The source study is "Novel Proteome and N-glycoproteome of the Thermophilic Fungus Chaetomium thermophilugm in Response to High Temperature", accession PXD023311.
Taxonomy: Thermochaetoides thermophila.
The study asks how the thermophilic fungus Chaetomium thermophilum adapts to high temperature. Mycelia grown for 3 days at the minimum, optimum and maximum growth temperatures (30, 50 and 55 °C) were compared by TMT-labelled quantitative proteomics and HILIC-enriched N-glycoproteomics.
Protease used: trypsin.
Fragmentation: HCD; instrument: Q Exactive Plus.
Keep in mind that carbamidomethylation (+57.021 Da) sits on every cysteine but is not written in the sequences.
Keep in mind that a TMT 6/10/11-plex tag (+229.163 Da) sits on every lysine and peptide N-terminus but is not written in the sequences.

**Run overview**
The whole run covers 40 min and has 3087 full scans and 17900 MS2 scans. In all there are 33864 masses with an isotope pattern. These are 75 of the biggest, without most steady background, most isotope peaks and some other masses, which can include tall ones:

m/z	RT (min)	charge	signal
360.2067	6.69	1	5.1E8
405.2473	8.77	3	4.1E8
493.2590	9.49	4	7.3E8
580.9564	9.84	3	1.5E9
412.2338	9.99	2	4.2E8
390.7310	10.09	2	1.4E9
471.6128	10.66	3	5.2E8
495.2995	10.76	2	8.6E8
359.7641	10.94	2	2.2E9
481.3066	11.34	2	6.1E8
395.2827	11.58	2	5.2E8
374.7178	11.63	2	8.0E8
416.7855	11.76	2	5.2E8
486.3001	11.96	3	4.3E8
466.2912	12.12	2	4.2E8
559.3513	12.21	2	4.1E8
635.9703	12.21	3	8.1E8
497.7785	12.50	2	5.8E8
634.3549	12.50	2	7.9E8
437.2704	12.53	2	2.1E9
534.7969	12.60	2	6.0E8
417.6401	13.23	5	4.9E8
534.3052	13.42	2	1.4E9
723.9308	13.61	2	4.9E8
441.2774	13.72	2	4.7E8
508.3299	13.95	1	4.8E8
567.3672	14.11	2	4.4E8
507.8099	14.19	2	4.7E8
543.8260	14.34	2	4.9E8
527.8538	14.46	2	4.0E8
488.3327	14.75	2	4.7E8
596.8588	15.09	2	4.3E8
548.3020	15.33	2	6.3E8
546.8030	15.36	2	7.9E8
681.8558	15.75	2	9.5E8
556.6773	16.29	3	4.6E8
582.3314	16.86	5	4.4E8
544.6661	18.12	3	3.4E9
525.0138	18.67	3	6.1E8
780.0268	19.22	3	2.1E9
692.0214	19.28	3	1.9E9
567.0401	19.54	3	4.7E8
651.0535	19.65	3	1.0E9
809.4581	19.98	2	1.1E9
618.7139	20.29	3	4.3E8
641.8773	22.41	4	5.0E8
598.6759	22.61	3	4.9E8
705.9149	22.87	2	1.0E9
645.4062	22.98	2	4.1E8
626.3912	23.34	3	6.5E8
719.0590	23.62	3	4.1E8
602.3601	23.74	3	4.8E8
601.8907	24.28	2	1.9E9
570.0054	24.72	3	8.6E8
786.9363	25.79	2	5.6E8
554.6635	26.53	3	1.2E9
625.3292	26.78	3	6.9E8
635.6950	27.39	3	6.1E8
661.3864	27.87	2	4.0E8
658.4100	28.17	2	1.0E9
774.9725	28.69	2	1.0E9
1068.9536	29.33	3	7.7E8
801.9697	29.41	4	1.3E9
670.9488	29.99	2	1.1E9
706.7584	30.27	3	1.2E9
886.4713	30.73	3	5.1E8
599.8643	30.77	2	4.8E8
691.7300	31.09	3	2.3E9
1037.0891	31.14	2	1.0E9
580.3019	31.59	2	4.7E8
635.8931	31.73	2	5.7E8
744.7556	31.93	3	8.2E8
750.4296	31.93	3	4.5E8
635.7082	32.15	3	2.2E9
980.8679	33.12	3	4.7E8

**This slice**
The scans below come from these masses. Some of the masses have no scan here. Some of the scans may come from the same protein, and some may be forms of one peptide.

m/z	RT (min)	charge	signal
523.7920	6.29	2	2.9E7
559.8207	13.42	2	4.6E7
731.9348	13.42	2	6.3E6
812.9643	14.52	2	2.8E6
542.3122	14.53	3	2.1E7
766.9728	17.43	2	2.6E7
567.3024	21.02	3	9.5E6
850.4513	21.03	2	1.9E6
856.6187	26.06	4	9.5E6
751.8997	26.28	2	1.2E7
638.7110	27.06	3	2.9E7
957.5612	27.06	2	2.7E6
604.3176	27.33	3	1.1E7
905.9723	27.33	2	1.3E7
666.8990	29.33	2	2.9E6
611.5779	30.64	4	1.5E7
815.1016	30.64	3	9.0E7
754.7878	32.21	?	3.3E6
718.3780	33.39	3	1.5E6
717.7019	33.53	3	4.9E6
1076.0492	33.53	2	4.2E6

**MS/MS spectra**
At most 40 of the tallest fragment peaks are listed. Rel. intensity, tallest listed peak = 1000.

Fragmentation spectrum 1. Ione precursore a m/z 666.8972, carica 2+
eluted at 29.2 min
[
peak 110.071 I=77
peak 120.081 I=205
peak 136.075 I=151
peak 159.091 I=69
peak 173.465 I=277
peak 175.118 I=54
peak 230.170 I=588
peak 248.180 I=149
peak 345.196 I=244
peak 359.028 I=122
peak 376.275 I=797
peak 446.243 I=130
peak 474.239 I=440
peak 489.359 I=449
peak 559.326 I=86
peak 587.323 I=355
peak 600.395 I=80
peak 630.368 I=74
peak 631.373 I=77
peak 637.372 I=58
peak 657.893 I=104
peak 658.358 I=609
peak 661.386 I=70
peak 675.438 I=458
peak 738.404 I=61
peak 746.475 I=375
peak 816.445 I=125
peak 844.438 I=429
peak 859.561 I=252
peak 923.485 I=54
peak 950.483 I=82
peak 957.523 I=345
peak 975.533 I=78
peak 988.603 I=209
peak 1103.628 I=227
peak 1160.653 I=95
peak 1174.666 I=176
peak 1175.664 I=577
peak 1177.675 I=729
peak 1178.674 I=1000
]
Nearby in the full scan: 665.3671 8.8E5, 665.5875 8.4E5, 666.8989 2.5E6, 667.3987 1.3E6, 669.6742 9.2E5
Match: DELAWLK - firm, 99%
Source protein: Calcium-transporting ATPase (CTHT_0042900, G0SAN4, Chaetomium thermophilum)
Annotated peaks: 376.275 y1, 489.359 y2, 675.438 y3, 746.475 y4, 859.561 y5, 988.603 y6, 345.196 b1, 474.239 b2, 587.323 b3, 658.358 b4, 844.438 b5, 957.523 b6, 446.243 a2, 559.326 a3, 630.368 a4, 816.445 a5, 657.893 precursor-H2O++, 159.091 imm W, 230.170 cleaved tag

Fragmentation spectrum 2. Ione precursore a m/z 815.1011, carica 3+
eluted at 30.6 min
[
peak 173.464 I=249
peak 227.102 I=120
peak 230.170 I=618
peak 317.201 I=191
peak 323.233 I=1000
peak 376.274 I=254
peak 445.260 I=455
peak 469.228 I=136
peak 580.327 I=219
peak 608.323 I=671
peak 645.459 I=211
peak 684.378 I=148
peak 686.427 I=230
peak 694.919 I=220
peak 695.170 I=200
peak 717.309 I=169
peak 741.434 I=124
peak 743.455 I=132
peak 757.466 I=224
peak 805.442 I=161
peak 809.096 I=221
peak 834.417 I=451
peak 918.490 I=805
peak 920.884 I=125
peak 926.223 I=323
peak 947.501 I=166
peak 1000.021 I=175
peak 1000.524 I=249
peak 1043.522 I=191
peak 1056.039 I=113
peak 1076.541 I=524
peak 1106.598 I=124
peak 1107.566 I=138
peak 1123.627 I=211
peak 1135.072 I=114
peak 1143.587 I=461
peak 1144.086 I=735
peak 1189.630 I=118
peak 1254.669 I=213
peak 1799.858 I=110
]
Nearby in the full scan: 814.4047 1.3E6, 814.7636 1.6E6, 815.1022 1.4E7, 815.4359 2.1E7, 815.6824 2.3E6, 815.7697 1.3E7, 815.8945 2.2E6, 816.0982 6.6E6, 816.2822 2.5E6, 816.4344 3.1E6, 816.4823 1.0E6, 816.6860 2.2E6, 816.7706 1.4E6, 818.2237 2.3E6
Match: SQYPEIEIMSFEDLRK - firm, 99%
Source protein: AMP-dependent synthetase/ligase domain-containing protein (CTHT_0030170, G0S3P9, Chaetomium thermophilum)
Annotated peaks: 376.274 y1, 645.459 y3, 323.233 y3++, 1123.627 y7, 1254.669 y8, 684.378 y9++, 805.442 y11++, 918.490 y13++, 1000.021 y14++, 317.201 b1, 445.260 b2, 608.323 b3, 834.417 b5, 947.501 b6, 1076.541 b7, 1189.630 b8, 743.455 y4-NH3, 1106.598 y7-NH3, 580.327 a3, 809.096 precursor-H2O+++, 227.102 internal PE, 469.228 internal PEIE, 230.170 cleaved tag, 1000.524 y14++ isotope

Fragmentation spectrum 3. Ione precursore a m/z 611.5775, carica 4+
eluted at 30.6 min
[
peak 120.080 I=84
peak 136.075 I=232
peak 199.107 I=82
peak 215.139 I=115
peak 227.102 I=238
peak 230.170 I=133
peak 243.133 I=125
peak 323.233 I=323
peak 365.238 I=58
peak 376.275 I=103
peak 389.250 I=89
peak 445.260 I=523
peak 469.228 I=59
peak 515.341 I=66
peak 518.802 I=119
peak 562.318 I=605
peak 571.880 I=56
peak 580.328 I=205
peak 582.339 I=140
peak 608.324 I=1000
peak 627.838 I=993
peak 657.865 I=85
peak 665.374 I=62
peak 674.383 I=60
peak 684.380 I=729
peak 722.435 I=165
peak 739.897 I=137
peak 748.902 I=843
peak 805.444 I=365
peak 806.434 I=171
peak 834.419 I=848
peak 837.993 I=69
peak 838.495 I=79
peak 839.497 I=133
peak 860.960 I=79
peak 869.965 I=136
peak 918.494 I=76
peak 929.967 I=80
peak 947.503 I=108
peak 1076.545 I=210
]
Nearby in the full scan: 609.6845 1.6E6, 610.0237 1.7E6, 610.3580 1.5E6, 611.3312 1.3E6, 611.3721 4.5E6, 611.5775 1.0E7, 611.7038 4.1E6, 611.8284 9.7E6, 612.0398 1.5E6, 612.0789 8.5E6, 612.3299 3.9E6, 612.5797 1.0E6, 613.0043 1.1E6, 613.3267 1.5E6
Same neutral mass as scan 2, at another charge and at about the same time. Shared peaks include that scan's b5, b6, b7, y1, y3++, y9++, y11++ and y13++.
Match: SQYPEIEIMSFEDLRK - firm, 99%
Source protein: AMP-dependent synthetase/ligase domain-containing protein (CTHT_0030170, G0S3P9, Chaetomium thermophilum)
Annotated peaks: 376.275 y1, 323.233 y3++, 518.802 y6++, 562.318 y7++, 627.838 y8++, 684.380 y9++, 748.902 y10++, 805.444 y11++, 869.965 y12++, 918.494 y13++, 445.260 b2, 608.324 b3, 834.419 b5, 947.503 b6, 1076.545 b7, 739.897 y10-H2O++, 860.960 y12-H2O++, 580.328 a3, 199.107 internal PE-CO, 215.139 internal EI-CO, 227.102 internal PE, 243.133 internal EI, 469.228 internal PEIE, 120.080 imm F, 136.075 imm Y, 230.170 cleaved tag

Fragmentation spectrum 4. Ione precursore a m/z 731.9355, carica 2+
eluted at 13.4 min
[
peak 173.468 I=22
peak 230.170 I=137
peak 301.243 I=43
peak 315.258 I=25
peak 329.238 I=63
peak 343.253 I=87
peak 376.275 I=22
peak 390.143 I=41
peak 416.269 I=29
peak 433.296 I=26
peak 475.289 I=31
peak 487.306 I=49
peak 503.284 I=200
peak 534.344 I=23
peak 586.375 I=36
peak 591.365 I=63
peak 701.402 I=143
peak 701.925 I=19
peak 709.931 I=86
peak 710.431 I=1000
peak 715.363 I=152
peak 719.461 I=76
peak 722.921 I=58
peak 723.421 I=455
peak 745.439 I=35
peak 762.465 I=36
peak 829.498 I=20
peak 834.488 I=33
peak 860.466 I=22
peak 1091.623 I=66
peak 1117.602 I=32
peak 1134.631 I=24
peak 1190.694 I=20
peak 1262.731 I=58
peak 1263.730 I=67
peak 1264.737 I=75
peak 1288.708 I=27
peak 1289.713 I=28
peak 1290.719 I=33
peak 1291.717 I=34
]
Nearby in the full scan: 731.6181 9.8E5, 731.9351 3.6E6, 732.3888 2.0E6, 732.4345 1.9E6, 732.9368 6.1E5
Match: VSERRTEK - tentative, 55%
Source protein: Uncharacterized protein (CTHT_0053710, G0SBI6, Chaetomium thermophilum), if the peptide is right
Annotated peaks: 376.275 y1, 762.465 y4, 1134.631 y7, 329.238 b1, 416.269 b2, 487.306 y2-H2O, 745.439 y4-NH3, 1117.602 y7-NH3, 301.243 a1, 723.421 precursor-NH3++, 230.170 cleaved tag

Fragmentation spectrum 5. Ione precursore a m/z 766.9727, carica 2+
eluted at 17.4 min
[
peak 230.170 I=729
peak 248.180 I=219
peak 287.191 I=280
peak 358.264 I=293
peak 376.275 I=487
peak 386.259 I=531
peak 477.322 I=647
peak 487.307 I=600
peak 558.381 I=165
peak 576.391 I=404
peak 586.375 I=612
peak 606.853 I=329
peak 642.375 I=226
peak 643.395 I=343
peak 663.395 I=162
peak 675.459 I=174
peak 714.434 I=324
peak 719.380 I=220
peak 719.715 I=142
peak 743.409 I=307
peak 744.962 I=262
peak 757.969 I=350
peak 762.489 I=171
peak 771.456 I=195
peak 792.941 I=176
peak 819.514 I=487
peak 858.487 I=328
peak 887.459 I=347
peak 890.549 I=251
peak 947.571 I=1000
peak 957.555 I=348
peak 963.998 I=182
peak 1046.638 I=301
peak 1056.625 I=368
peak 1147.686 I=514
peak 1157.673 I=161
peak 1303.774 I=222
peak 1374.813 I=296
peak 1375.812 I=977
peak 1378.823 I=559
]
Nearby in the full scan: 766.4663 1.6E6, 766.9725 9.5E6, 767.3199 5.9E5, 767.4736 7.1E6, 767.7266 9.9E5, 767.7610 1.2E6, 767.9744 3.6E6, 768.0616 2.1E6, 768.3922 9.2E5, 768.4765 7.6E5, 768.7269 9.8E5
Match: GVTVGAGSVVTK - firm, 99%
Source protein: Acetyltransferase-like protein (CTHT_0049340, G0SB91, Chaetomium thermophilum)
Annotated peaks: 376.275 y1, 477.322 y2, 576.391 y3, 675.459 y4, 762.489 y5, 819.514 y6, 890.549 y7, 947.571 y8, 1046.638 y9, 1147.686 y10, 287.191 b1, 386.259 b2, 487.307 b3, 586.375 b4, 643.395 b5, 714.434 b6, 771.456 b7, 858.487 b8, 957.555 b9, 1056.625 b10, 1157.673 b11, 558.381 y3-H2O, 358.264 a2, 757.969 precursor-H2O++, 230.170 cleaved tag

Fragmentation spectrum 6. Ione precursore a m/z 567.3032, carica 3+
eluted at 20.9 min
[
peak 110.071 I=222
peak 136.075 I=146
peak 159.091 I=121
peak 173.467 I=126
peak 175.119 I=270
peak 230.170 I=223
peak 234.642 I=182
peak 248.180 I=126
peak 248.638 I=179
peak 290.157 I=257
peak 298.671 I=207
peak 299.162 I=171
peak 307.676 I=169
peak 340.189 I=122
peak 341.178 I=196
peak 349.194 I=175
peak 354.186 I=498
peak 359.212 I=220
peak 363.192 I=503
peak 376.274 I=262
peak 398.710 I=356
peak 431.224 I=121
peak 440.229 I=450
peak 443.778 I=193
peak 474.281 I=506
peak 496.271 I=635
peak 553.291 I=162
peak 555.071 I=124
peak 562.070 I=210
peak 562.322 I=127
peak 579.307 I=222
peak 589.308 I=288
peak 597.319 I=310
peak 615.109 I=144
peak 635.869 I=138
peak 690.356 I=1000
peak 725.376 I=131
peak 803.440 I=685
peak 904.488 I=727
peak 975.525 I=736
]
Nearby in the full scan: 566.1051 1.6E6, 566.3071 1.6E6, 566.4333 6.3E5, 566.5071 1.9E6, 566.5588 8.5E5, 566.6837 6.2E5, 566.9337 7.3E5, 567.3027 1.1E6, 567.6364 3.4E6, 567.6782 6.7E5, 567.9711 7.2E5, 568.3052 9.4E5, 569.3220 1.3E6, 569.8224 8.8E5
Match: EHTQATLTDIWR - firm, 99%
Source protein: Actin-related protein 2/3 complex subunit 5 (CTHT_0005540, G0RY60, Chaetomium thermophilum)
Annotated peaks: 175.119 y1, 474.281 y3, 589.308 y4, 690.356 y5, 803.440 y6, 904.488 y7, 975.525 y8, 359.212 b1, 496.271 b2, 248.638 b2++, 597.319 b3, 299.162 b3++, 725.376 b4, 363.192 b4++, 398.710 b5++, 579.307 b3-H2O, 290.157 b3-H2O++, 354.186 b4-H2O++, 440.229 b6-H2O++, 110.071 imm H, 159.091 imm W, 230.170 cleaved tag

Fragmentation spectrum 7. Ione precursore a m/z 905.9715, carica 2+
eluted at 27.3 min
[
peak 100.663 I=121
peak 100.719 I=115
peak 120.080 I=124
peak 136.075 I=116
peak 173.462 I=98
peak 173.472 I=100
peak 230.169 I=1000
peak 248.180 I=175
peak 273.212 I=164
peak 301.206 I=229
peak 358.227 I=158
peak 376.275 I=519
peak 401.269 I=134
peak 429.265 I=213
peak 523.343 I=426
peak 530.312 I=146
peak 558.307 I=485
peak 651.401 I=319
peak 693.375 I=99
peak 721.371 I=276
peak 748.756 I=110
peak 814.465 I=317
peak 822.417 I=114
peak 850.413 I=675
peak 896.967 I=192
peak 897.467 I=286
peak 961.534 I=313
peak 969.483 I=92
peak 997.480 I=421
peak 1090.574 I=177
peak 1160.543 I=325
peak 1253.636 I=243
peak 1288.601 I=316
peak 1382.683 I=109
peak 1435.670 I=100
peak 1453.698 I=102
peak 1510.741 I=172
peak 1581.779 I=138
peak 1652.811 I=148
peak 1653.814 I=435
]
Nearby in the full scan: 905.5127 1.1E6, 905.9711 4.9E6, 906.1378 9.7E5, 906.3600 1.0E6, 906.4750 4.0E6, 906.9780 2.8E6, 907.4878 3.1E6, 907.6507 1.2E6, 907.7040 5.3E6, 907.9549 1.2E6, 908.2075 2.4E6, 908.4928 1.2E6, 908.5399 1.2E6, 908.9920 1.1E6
Match: AGAEYEFYQFK - firm, 99%
Source protein: Glutamine synthetase (CTHT_0010780, G0S0P7, Chaetomium thermophilum)
Annotated peaks: 376.275 y1, 523.343 y2, 651.401 y3, 814.465 y4, 961.534 y5, 1090.574 y6, 1253.636 y7, 1382.683 y8, 1510.741 y10, 301.206 b1, 358.227 b2, 429.265 b3, 558.307 b4, 721.371 b5, 850.413 b6, 997.480 b7, 1160.543 b8, 1288.601 b9, 1435.670 b10, 273.212 a1, 401.269 a3, 530.312 a4, 693.375 a5, 822.417 a6, 969.483 a7, 896.967 precursor-H2O++, 897.467 precursor-NH3++, 120.080 imm F, 136.075 imm Y, 230.169 cleaved tag

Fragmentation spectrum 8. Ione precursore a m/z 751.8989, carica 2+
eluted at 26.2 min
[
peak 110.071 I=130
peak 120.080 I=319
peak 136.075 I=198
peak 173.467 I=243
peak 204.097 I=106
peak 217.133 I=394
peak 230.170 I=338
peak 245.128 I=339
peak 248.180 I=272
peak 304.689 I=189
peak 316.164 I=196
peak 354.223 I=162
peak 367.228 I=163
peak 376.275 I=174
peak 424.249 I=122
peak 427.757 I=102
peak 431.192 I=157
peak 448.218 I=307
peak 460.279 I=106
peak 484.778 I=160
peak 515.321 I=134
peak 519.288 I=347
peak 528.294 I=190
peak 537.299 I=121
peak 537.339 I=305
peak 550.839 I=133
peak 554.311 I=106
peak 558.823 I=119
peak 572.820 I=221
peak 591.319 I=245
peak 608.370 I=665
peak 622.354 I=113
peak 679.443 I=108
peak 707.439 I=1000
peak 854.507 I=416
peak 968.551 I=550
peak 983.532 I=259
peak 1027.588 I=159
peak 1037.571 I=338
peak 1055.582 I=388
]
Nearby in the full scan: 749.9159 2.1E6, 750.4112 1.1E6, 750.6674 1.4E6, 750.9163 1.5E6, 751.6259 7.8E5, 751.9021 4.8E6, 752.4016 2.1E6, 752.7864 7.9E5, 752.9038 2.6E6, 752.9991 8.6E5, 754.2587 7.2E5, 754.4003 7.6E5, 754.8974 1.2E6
Match: HGIAVFNSPFAN - firm, 99%
Source protein: 2-oxoglutarate reductase (CTHT_0028080, G0S7G7, Chaetomium thermophilum)
Annotated peaks: 204.097 y2, 448.218 y4, 367.228 b1, 424.249 b2, 537.339 b3, 608.370 b4, 707.439 b5, 854.507 b6, 427.757 b6++, 968.551 b7, 484.778 b7++, 1055.582 b8, 528.294 b8++, 431.192 y4-NH3, 1037.571 b8-H2O, 519.288 b8-H2O++, 679.443 a5, 1027.588 a8, 217.133 internal PF-CO, 245.128 internal PF, 316.164 internal PFA, 110.071 imm H, 120.080 imm F, 230.170 cleaved tag

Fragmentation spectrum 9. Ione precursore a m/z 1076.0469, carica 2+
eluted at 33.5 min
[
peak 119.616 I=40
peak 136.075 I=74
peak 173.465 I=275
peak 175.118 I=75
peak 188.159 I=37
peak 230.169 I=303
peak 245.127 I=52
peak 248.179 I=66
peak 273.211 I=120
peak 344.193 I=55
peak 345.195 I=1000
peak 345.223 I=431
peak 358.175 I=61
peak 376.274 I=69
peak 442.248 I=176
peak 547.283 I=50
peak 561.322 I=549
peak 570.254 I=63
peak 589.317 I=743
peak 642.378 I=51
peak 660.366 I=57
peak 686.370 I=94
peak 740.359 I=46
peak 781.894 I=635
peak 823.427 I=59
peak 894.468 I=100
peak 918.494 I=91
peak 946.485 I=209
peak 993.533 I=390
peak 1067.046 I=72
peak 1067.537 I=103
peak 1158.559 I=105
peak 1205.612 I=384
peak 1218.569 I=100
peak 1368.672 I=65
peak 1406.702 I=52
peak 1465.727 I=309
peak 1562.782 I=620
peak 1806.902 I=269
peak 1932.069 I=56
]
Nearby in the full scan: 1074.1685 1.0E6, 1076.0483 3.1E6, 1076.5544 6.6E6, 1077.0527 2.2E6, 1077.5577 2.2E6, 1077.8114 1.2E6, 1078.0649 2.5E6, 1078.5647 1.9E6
Match: DPFPPYPDVAYLSDLGR - firm, 99%
Source protein: Glutamine synthetase (CTHT_0010780, G0S0P7, Chaetomium thermophilum)
Annotated peaks: 175.118 y1, 345.223 y3, 547.283 y5, 660.366 y6, 823.427 y7, 894.468 y8, 993.533 y9, 1205.612 y11, 1368.672 y12, 1465.727 y13, 1562.782 y14, 781.894 y14++, 345.195 b1, 442.248 b2, 589.317 b3, 686.370 b4, 946.485 b6, 1158.559 b8, 561.322 a3, 918.494 a6, 1067.046 precursor-H2O++, 1067.537 precursor-NH3++, 245.127 internal PF, 358.175 internal PPY, 570.254 internal PPYPD, 136.075 imm Y, 230.169 cleaved tag

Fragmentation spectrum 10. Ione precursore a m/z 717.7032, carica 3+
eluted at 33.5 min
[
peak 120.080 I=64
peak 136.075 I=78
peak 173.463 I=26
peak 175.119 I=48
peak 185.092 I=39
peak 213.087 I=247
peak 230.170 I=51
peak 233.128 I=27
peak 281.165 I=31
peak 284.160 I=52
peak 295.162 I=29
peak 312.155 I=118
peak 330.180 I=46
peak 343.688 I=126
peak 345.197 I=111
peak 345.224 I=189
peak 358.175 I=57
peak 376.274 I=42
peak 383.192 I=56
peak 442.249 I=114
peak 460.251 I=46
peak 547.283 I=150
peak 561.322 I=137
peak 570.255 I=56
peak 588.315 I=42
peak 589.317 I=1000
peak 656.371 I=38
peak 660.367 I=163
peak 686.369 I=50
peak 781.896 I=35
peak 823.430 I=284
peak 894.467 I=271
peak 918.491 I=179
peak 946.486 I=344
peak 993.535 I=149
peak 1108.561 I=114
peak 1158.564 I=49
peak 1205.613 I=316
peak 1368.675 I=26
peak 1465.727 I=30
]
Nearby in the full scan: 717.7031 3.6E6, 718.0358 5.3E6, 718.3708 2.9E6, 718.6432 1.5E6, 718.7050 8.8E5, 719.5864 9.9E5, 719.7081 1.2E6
Same neutral mass as scan 9, in a different charge state and at about the same time. Shared peaks include scan 9's y6, y7, y8, y9, y11, y12, y13 and y14++.
Match: DPFPPYPDVAYLSDLGR - firm, 99%
Source protein: Glutamine synthetase (CTHT_0010780, G0S0P7, Chaetomium thermophilum)
Annotated peaks: 175.119 y1, 345.224 y3, 460.251 y4, 547.283 y5, 660.367 y6, 823.430 y7, 894.467 y8, 993.535 y9, 1108.561 y10, 1205.613 y11, 1368.675 y12, 1465.727 y13, 781.896 y14++, 345.197 b1, 442.249 b2, 589.317 b3, 686.369 b4, 946.486 b6, 1158.564 b8, 561.322 a3, 918.491 a6, 185.092 internal PD-CO, 213.087 internal PD, 312.155 internal PDV, 358.175 internal PPY, 383.192 internal PDVA, 570.255 internal PPYPD, 120.080 imm F, 136.075 imm Y, 230.170 cleaved tag

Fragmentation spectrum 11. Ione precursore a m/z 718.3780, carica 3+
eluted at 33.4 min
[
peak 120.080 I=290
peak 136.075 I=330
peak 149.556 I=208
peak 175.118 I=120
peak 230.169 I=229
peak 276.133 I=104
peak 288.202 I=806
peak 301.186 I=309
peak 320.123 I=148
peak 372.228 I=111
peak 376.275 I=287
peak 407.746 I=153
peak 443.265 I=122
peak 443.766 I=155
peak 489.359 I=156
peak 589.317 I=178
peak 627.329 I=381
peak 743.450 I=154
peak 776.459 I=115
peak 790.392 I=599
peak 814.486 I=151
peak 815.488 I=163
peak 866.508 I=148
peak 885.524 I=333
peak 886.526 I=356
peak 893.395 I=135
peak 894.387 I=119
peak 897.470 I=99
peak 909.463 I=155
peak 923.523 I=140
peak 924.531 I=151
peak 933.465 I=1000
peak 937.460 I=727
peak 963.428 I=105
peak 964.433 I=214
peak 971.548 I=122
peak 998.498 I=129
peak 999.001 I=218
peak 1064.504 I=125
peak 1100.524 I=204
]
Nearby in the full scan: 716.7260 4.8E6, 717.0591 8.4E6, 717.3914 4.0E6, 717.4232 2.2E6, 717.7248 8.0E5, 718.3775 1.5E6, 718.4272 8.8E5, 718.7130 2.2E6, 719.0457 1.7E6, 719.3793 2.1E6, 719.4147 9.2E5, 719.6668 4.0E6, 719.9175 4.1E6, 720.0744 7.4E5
Match: not identified

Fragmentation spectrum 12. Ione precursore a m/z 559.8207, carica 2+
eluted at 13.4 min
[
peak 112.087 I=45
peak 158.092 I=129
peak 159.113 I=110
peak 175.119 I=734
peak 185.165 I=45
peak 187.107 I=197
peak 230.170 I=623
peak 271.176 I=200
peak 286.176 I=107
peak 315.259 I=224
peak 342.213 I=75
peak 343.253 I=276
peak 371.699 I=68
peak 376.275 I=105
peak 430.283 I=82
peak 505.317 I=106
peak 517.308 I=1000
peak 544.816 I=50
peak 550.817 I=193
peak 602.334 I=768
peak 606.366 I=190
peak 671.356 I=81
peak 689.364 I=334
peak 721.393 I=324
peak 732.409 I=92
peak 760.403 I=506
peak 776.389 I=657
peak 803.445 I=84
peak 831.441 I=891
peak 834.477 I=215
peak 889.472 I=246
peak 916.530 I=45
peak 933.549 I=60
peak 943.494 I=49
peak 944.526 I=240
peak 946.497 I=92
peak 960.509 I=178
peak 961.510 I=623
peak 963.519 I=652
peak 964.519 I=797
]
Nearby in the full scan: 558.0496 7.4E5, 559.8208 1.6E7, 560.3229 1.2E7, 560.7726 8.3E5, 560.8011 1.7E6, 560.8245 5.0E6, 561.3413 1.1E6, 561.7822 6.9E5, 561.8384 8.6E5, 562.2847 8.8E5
Match: ISGDSAALR - firm, 99%
Source protein: Large ribosomal subunit protein mL49 (CTHT_0020060, G0S384, Chaetomium thermophilum)
Annotated peaks: 175.119 y1, 517.308 y5, 776.389 y8, 343.253 b1, 430.283 b2, 602.334 b4, 689.364 b5, 760.403 b6, 831.441 b7, 944.526 b8, 158.092 y1-NH3, 271.176 y2-NH3, 342.213 y3-NH3, 671.356 b5-H2O, 315.259 a1, 732.409 a6, 803.445 a7, 916.530 a8, 550.817 precursor-H2O++, 112.087 imm R-NH3, 230.170 cleaved tag

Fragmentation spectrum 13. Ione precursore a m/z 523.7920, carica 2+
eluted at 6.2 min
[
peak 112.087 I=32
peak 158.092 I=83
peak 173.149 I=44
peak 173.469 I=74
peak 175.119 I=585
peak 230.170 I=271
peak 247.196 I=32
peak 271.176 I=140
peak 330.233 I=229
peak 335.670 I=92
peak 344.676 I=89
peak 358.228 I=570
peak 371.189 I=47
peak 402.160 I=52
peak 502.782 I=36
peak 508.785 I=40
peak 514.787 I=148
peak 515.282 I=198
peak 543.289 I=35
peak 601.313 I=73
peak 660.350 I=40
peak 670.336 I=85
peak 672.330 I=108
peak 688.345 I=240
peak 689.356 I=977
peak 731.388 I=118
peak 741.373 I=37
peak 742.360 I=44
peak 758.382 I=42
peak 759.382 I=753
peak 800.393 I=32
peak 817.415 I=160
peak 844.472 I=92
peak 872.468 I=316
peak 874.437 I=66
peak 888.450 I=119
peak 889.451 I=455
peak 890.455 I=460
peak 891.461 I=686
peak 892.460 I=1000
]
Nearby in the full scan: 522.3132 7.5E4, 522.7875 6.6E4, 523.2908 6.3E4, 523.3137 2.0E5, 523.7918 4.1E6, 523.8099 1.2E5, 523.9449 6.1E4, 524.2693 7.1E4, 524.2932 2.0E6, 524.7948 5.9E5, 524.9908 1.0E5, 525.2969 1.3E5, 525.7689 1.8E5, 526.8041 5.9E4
Match: no reliable match

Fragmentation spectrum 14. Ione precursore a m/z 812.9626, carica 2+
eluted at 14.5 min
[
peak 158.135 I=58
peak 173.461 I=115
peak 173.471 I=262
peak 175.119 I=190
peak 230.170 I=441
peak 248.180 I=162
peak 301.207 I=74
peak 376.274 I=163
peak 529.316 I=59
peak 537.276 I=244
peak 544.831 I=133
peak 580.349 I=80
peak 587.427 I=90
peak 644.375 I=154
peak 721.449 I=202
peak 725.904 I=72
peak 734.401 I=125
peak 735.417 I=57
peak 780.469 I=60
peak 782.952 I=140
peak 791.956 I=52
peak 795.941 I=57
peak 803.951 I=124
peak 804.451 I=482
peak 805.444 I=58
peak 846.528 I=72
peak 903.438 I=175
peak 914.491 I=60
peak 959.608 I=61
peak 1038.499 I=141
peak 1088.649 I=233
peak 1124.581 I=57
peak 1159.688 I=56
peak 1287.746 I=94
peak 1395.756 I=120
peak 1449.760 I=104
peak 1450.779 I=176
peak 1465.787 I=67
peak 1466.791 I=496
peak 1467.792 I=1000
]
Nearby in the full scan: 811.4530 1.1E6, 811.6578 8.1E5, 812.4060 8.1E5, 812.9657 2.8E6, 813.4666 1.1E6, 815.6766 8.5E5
Match: KQMIEAQYR - firm, 99%
Source protein: Uncharacterized protein (CTHT_0069290, G0SHA3, Chaetomium thermophilum)
Annotated peaks: 175.119 y1, 537.276 y4, 1038.499 y8, 587.427 b1, 846.528 b3, 959.608 b4, 1088.649 b5, 544.831 b5++, 1159.688 b6, 580.349 b6++, 1287.746 b7, 644.375 b7++, 725.904 b8++, 803.951 precursor-H2O++, 804.451 precursor-NH3++, 230.170 cleaved tag

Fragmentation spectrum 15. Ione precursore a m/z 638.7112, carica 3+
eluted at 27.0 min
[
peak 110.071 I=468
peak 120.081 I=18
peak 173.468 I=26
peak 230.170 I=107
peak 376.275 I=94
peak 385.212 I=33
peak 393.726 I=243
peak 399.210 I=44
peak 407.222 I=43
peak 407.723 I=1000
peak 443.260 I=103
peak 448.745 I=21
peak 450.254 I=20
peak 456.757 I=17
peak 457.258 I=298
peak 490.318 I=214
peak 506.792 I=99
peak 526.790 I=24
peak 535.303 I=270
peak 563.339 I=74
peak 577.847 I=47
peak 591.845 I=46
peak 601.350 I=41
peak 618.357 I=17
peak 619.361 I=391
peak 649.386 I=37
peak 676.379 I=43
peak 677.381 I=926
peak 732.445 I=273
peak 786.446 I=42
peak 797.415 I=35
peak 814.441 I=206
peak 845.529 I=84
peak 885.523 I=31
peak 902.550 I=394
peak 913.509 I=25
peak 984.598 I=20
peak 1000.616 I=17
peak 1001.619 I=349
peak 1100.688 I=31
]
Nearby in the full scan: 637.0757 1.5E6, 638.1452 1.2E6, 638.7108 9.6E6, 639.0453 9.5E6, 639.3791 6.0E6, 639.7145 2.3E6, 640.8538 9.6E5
Match: YGLNHVVGLIENK - firm, 99%
Source protein: 60S ribosomal protein L8 (CTHT_0042550, G0SAJ9, Chaetomium thermophilum)
Annotated peaks: 376.275 y1, 490.318 y2, 619.361 y3, 732.445 y4, 845.529 y5, 902.550 y6, 1001.619 y7, 1100.688 y8, 450.254 b2, 563.339 b3, 677.381 b4, 814.441 b5, 407.723 b5++, 913.509 b6, 457.258 b6++, 506.792 b7++, 535.303 b8++, 591.845 b9++, 601.350 y3-H2O, 885.523 y6-NH3, 984.598 y7-NH3, 797.415 b5-NH3, 399.210 b5-NH3++, 448.745 b6-NH3++, 526.790 b8-NH3++, 649.386 a4, 786.446 a5, 110.071 imm H, 230.170 cleaved tag

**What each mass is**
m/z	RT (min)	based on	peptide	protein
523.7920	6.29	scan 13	no label	-
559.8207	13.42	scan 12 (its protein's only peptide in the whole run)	ISGDSAALR	Large ribosomal subunit protein mL49 (G0S384) (rests on one peptide)
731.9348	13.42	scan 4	VSERRTEK (uncertain)	Uncharacterized protein (G0SBI6), if the peptide is right
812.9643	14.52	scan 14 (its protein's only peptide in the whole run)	KQMIEAQYR	Uncharacterized protein (G0SHA3) (rests on one peptide)
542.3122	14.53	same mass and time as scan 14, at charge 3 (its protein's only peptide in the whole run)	KQMIEAQYR	Uncharacterized protein (G0SHA3) (rests on one peptide)
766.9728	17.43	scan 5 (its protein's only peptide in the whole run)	GVTVGAGSVVTK	Acetyltransferase-like protein (G0SB91) (rests on one peptide)
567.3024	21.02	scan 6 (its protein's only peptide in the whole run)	EHTQATLTDIWR	Actin-related protein 2/3 complex subunit 5 (G0RY60) (rests on one peptide)
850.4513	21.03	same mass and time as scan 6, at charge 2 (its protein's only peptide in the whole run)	EHTQATLTDIWR	Actin-related protein 2/3 complex subunit 5 (G0RY60) (rests on one peptide)
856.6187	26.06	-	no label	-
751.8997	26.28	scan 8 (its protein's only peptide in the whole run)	HGIAVFNSPFAN	2-oxoglutarate reductase (G0S7G7) (rests on one peptide)
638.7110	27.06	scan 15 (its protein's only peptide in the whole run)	YGLNHVVGLIENK	60S ribosomal protein L8 (G0SAJ9) (rests on one peptide)
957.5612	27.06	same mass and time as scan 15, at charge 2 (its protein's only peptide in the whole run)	YGLNHVVGLIENK	60S ribosomal protein L8 (G0SAJ9) (rests on one peptide)
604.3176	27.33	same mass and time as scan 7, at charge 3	AGAEYEFYQFK	Glutamine synthetase (G0S0P7)
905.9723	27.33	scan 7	AGAEYEFYQFK	Glutamine synthetase (G0S0P7)
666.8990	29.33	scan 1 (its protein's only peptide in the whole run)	DELAWLK	Calcium-transporting ATPase (G0SAN4) (rests on one peptide)
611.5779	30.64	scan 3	SQYPEIEIMSFEDLRK	AMP-dependent synthetase/ligase domain-containing protein (G0S3P9)
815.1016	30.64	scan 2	SQYPEIEIMSFEDLRK	AMP-dependent synthetase/ligase domain-containing protein (G0S3P9)
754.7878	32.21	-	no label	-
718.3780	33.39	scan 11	no label	-
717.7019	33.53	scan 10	DPFPPYPDVAYLSDLGR	Glutamine synthetase (G0S0P7)
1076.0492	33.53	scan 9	DPFPPYPDVAYLSDLGR	Glutamine synthetase (G0S0P7)

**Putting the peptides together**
- Scans 7, 9 and 10: 2 peptides of Glutamine synthetase (CTHT_0010780, G0S0P7, Chaetomium thermophilum). These scans cover residues 137-147 and 285-301 of its 462 residues.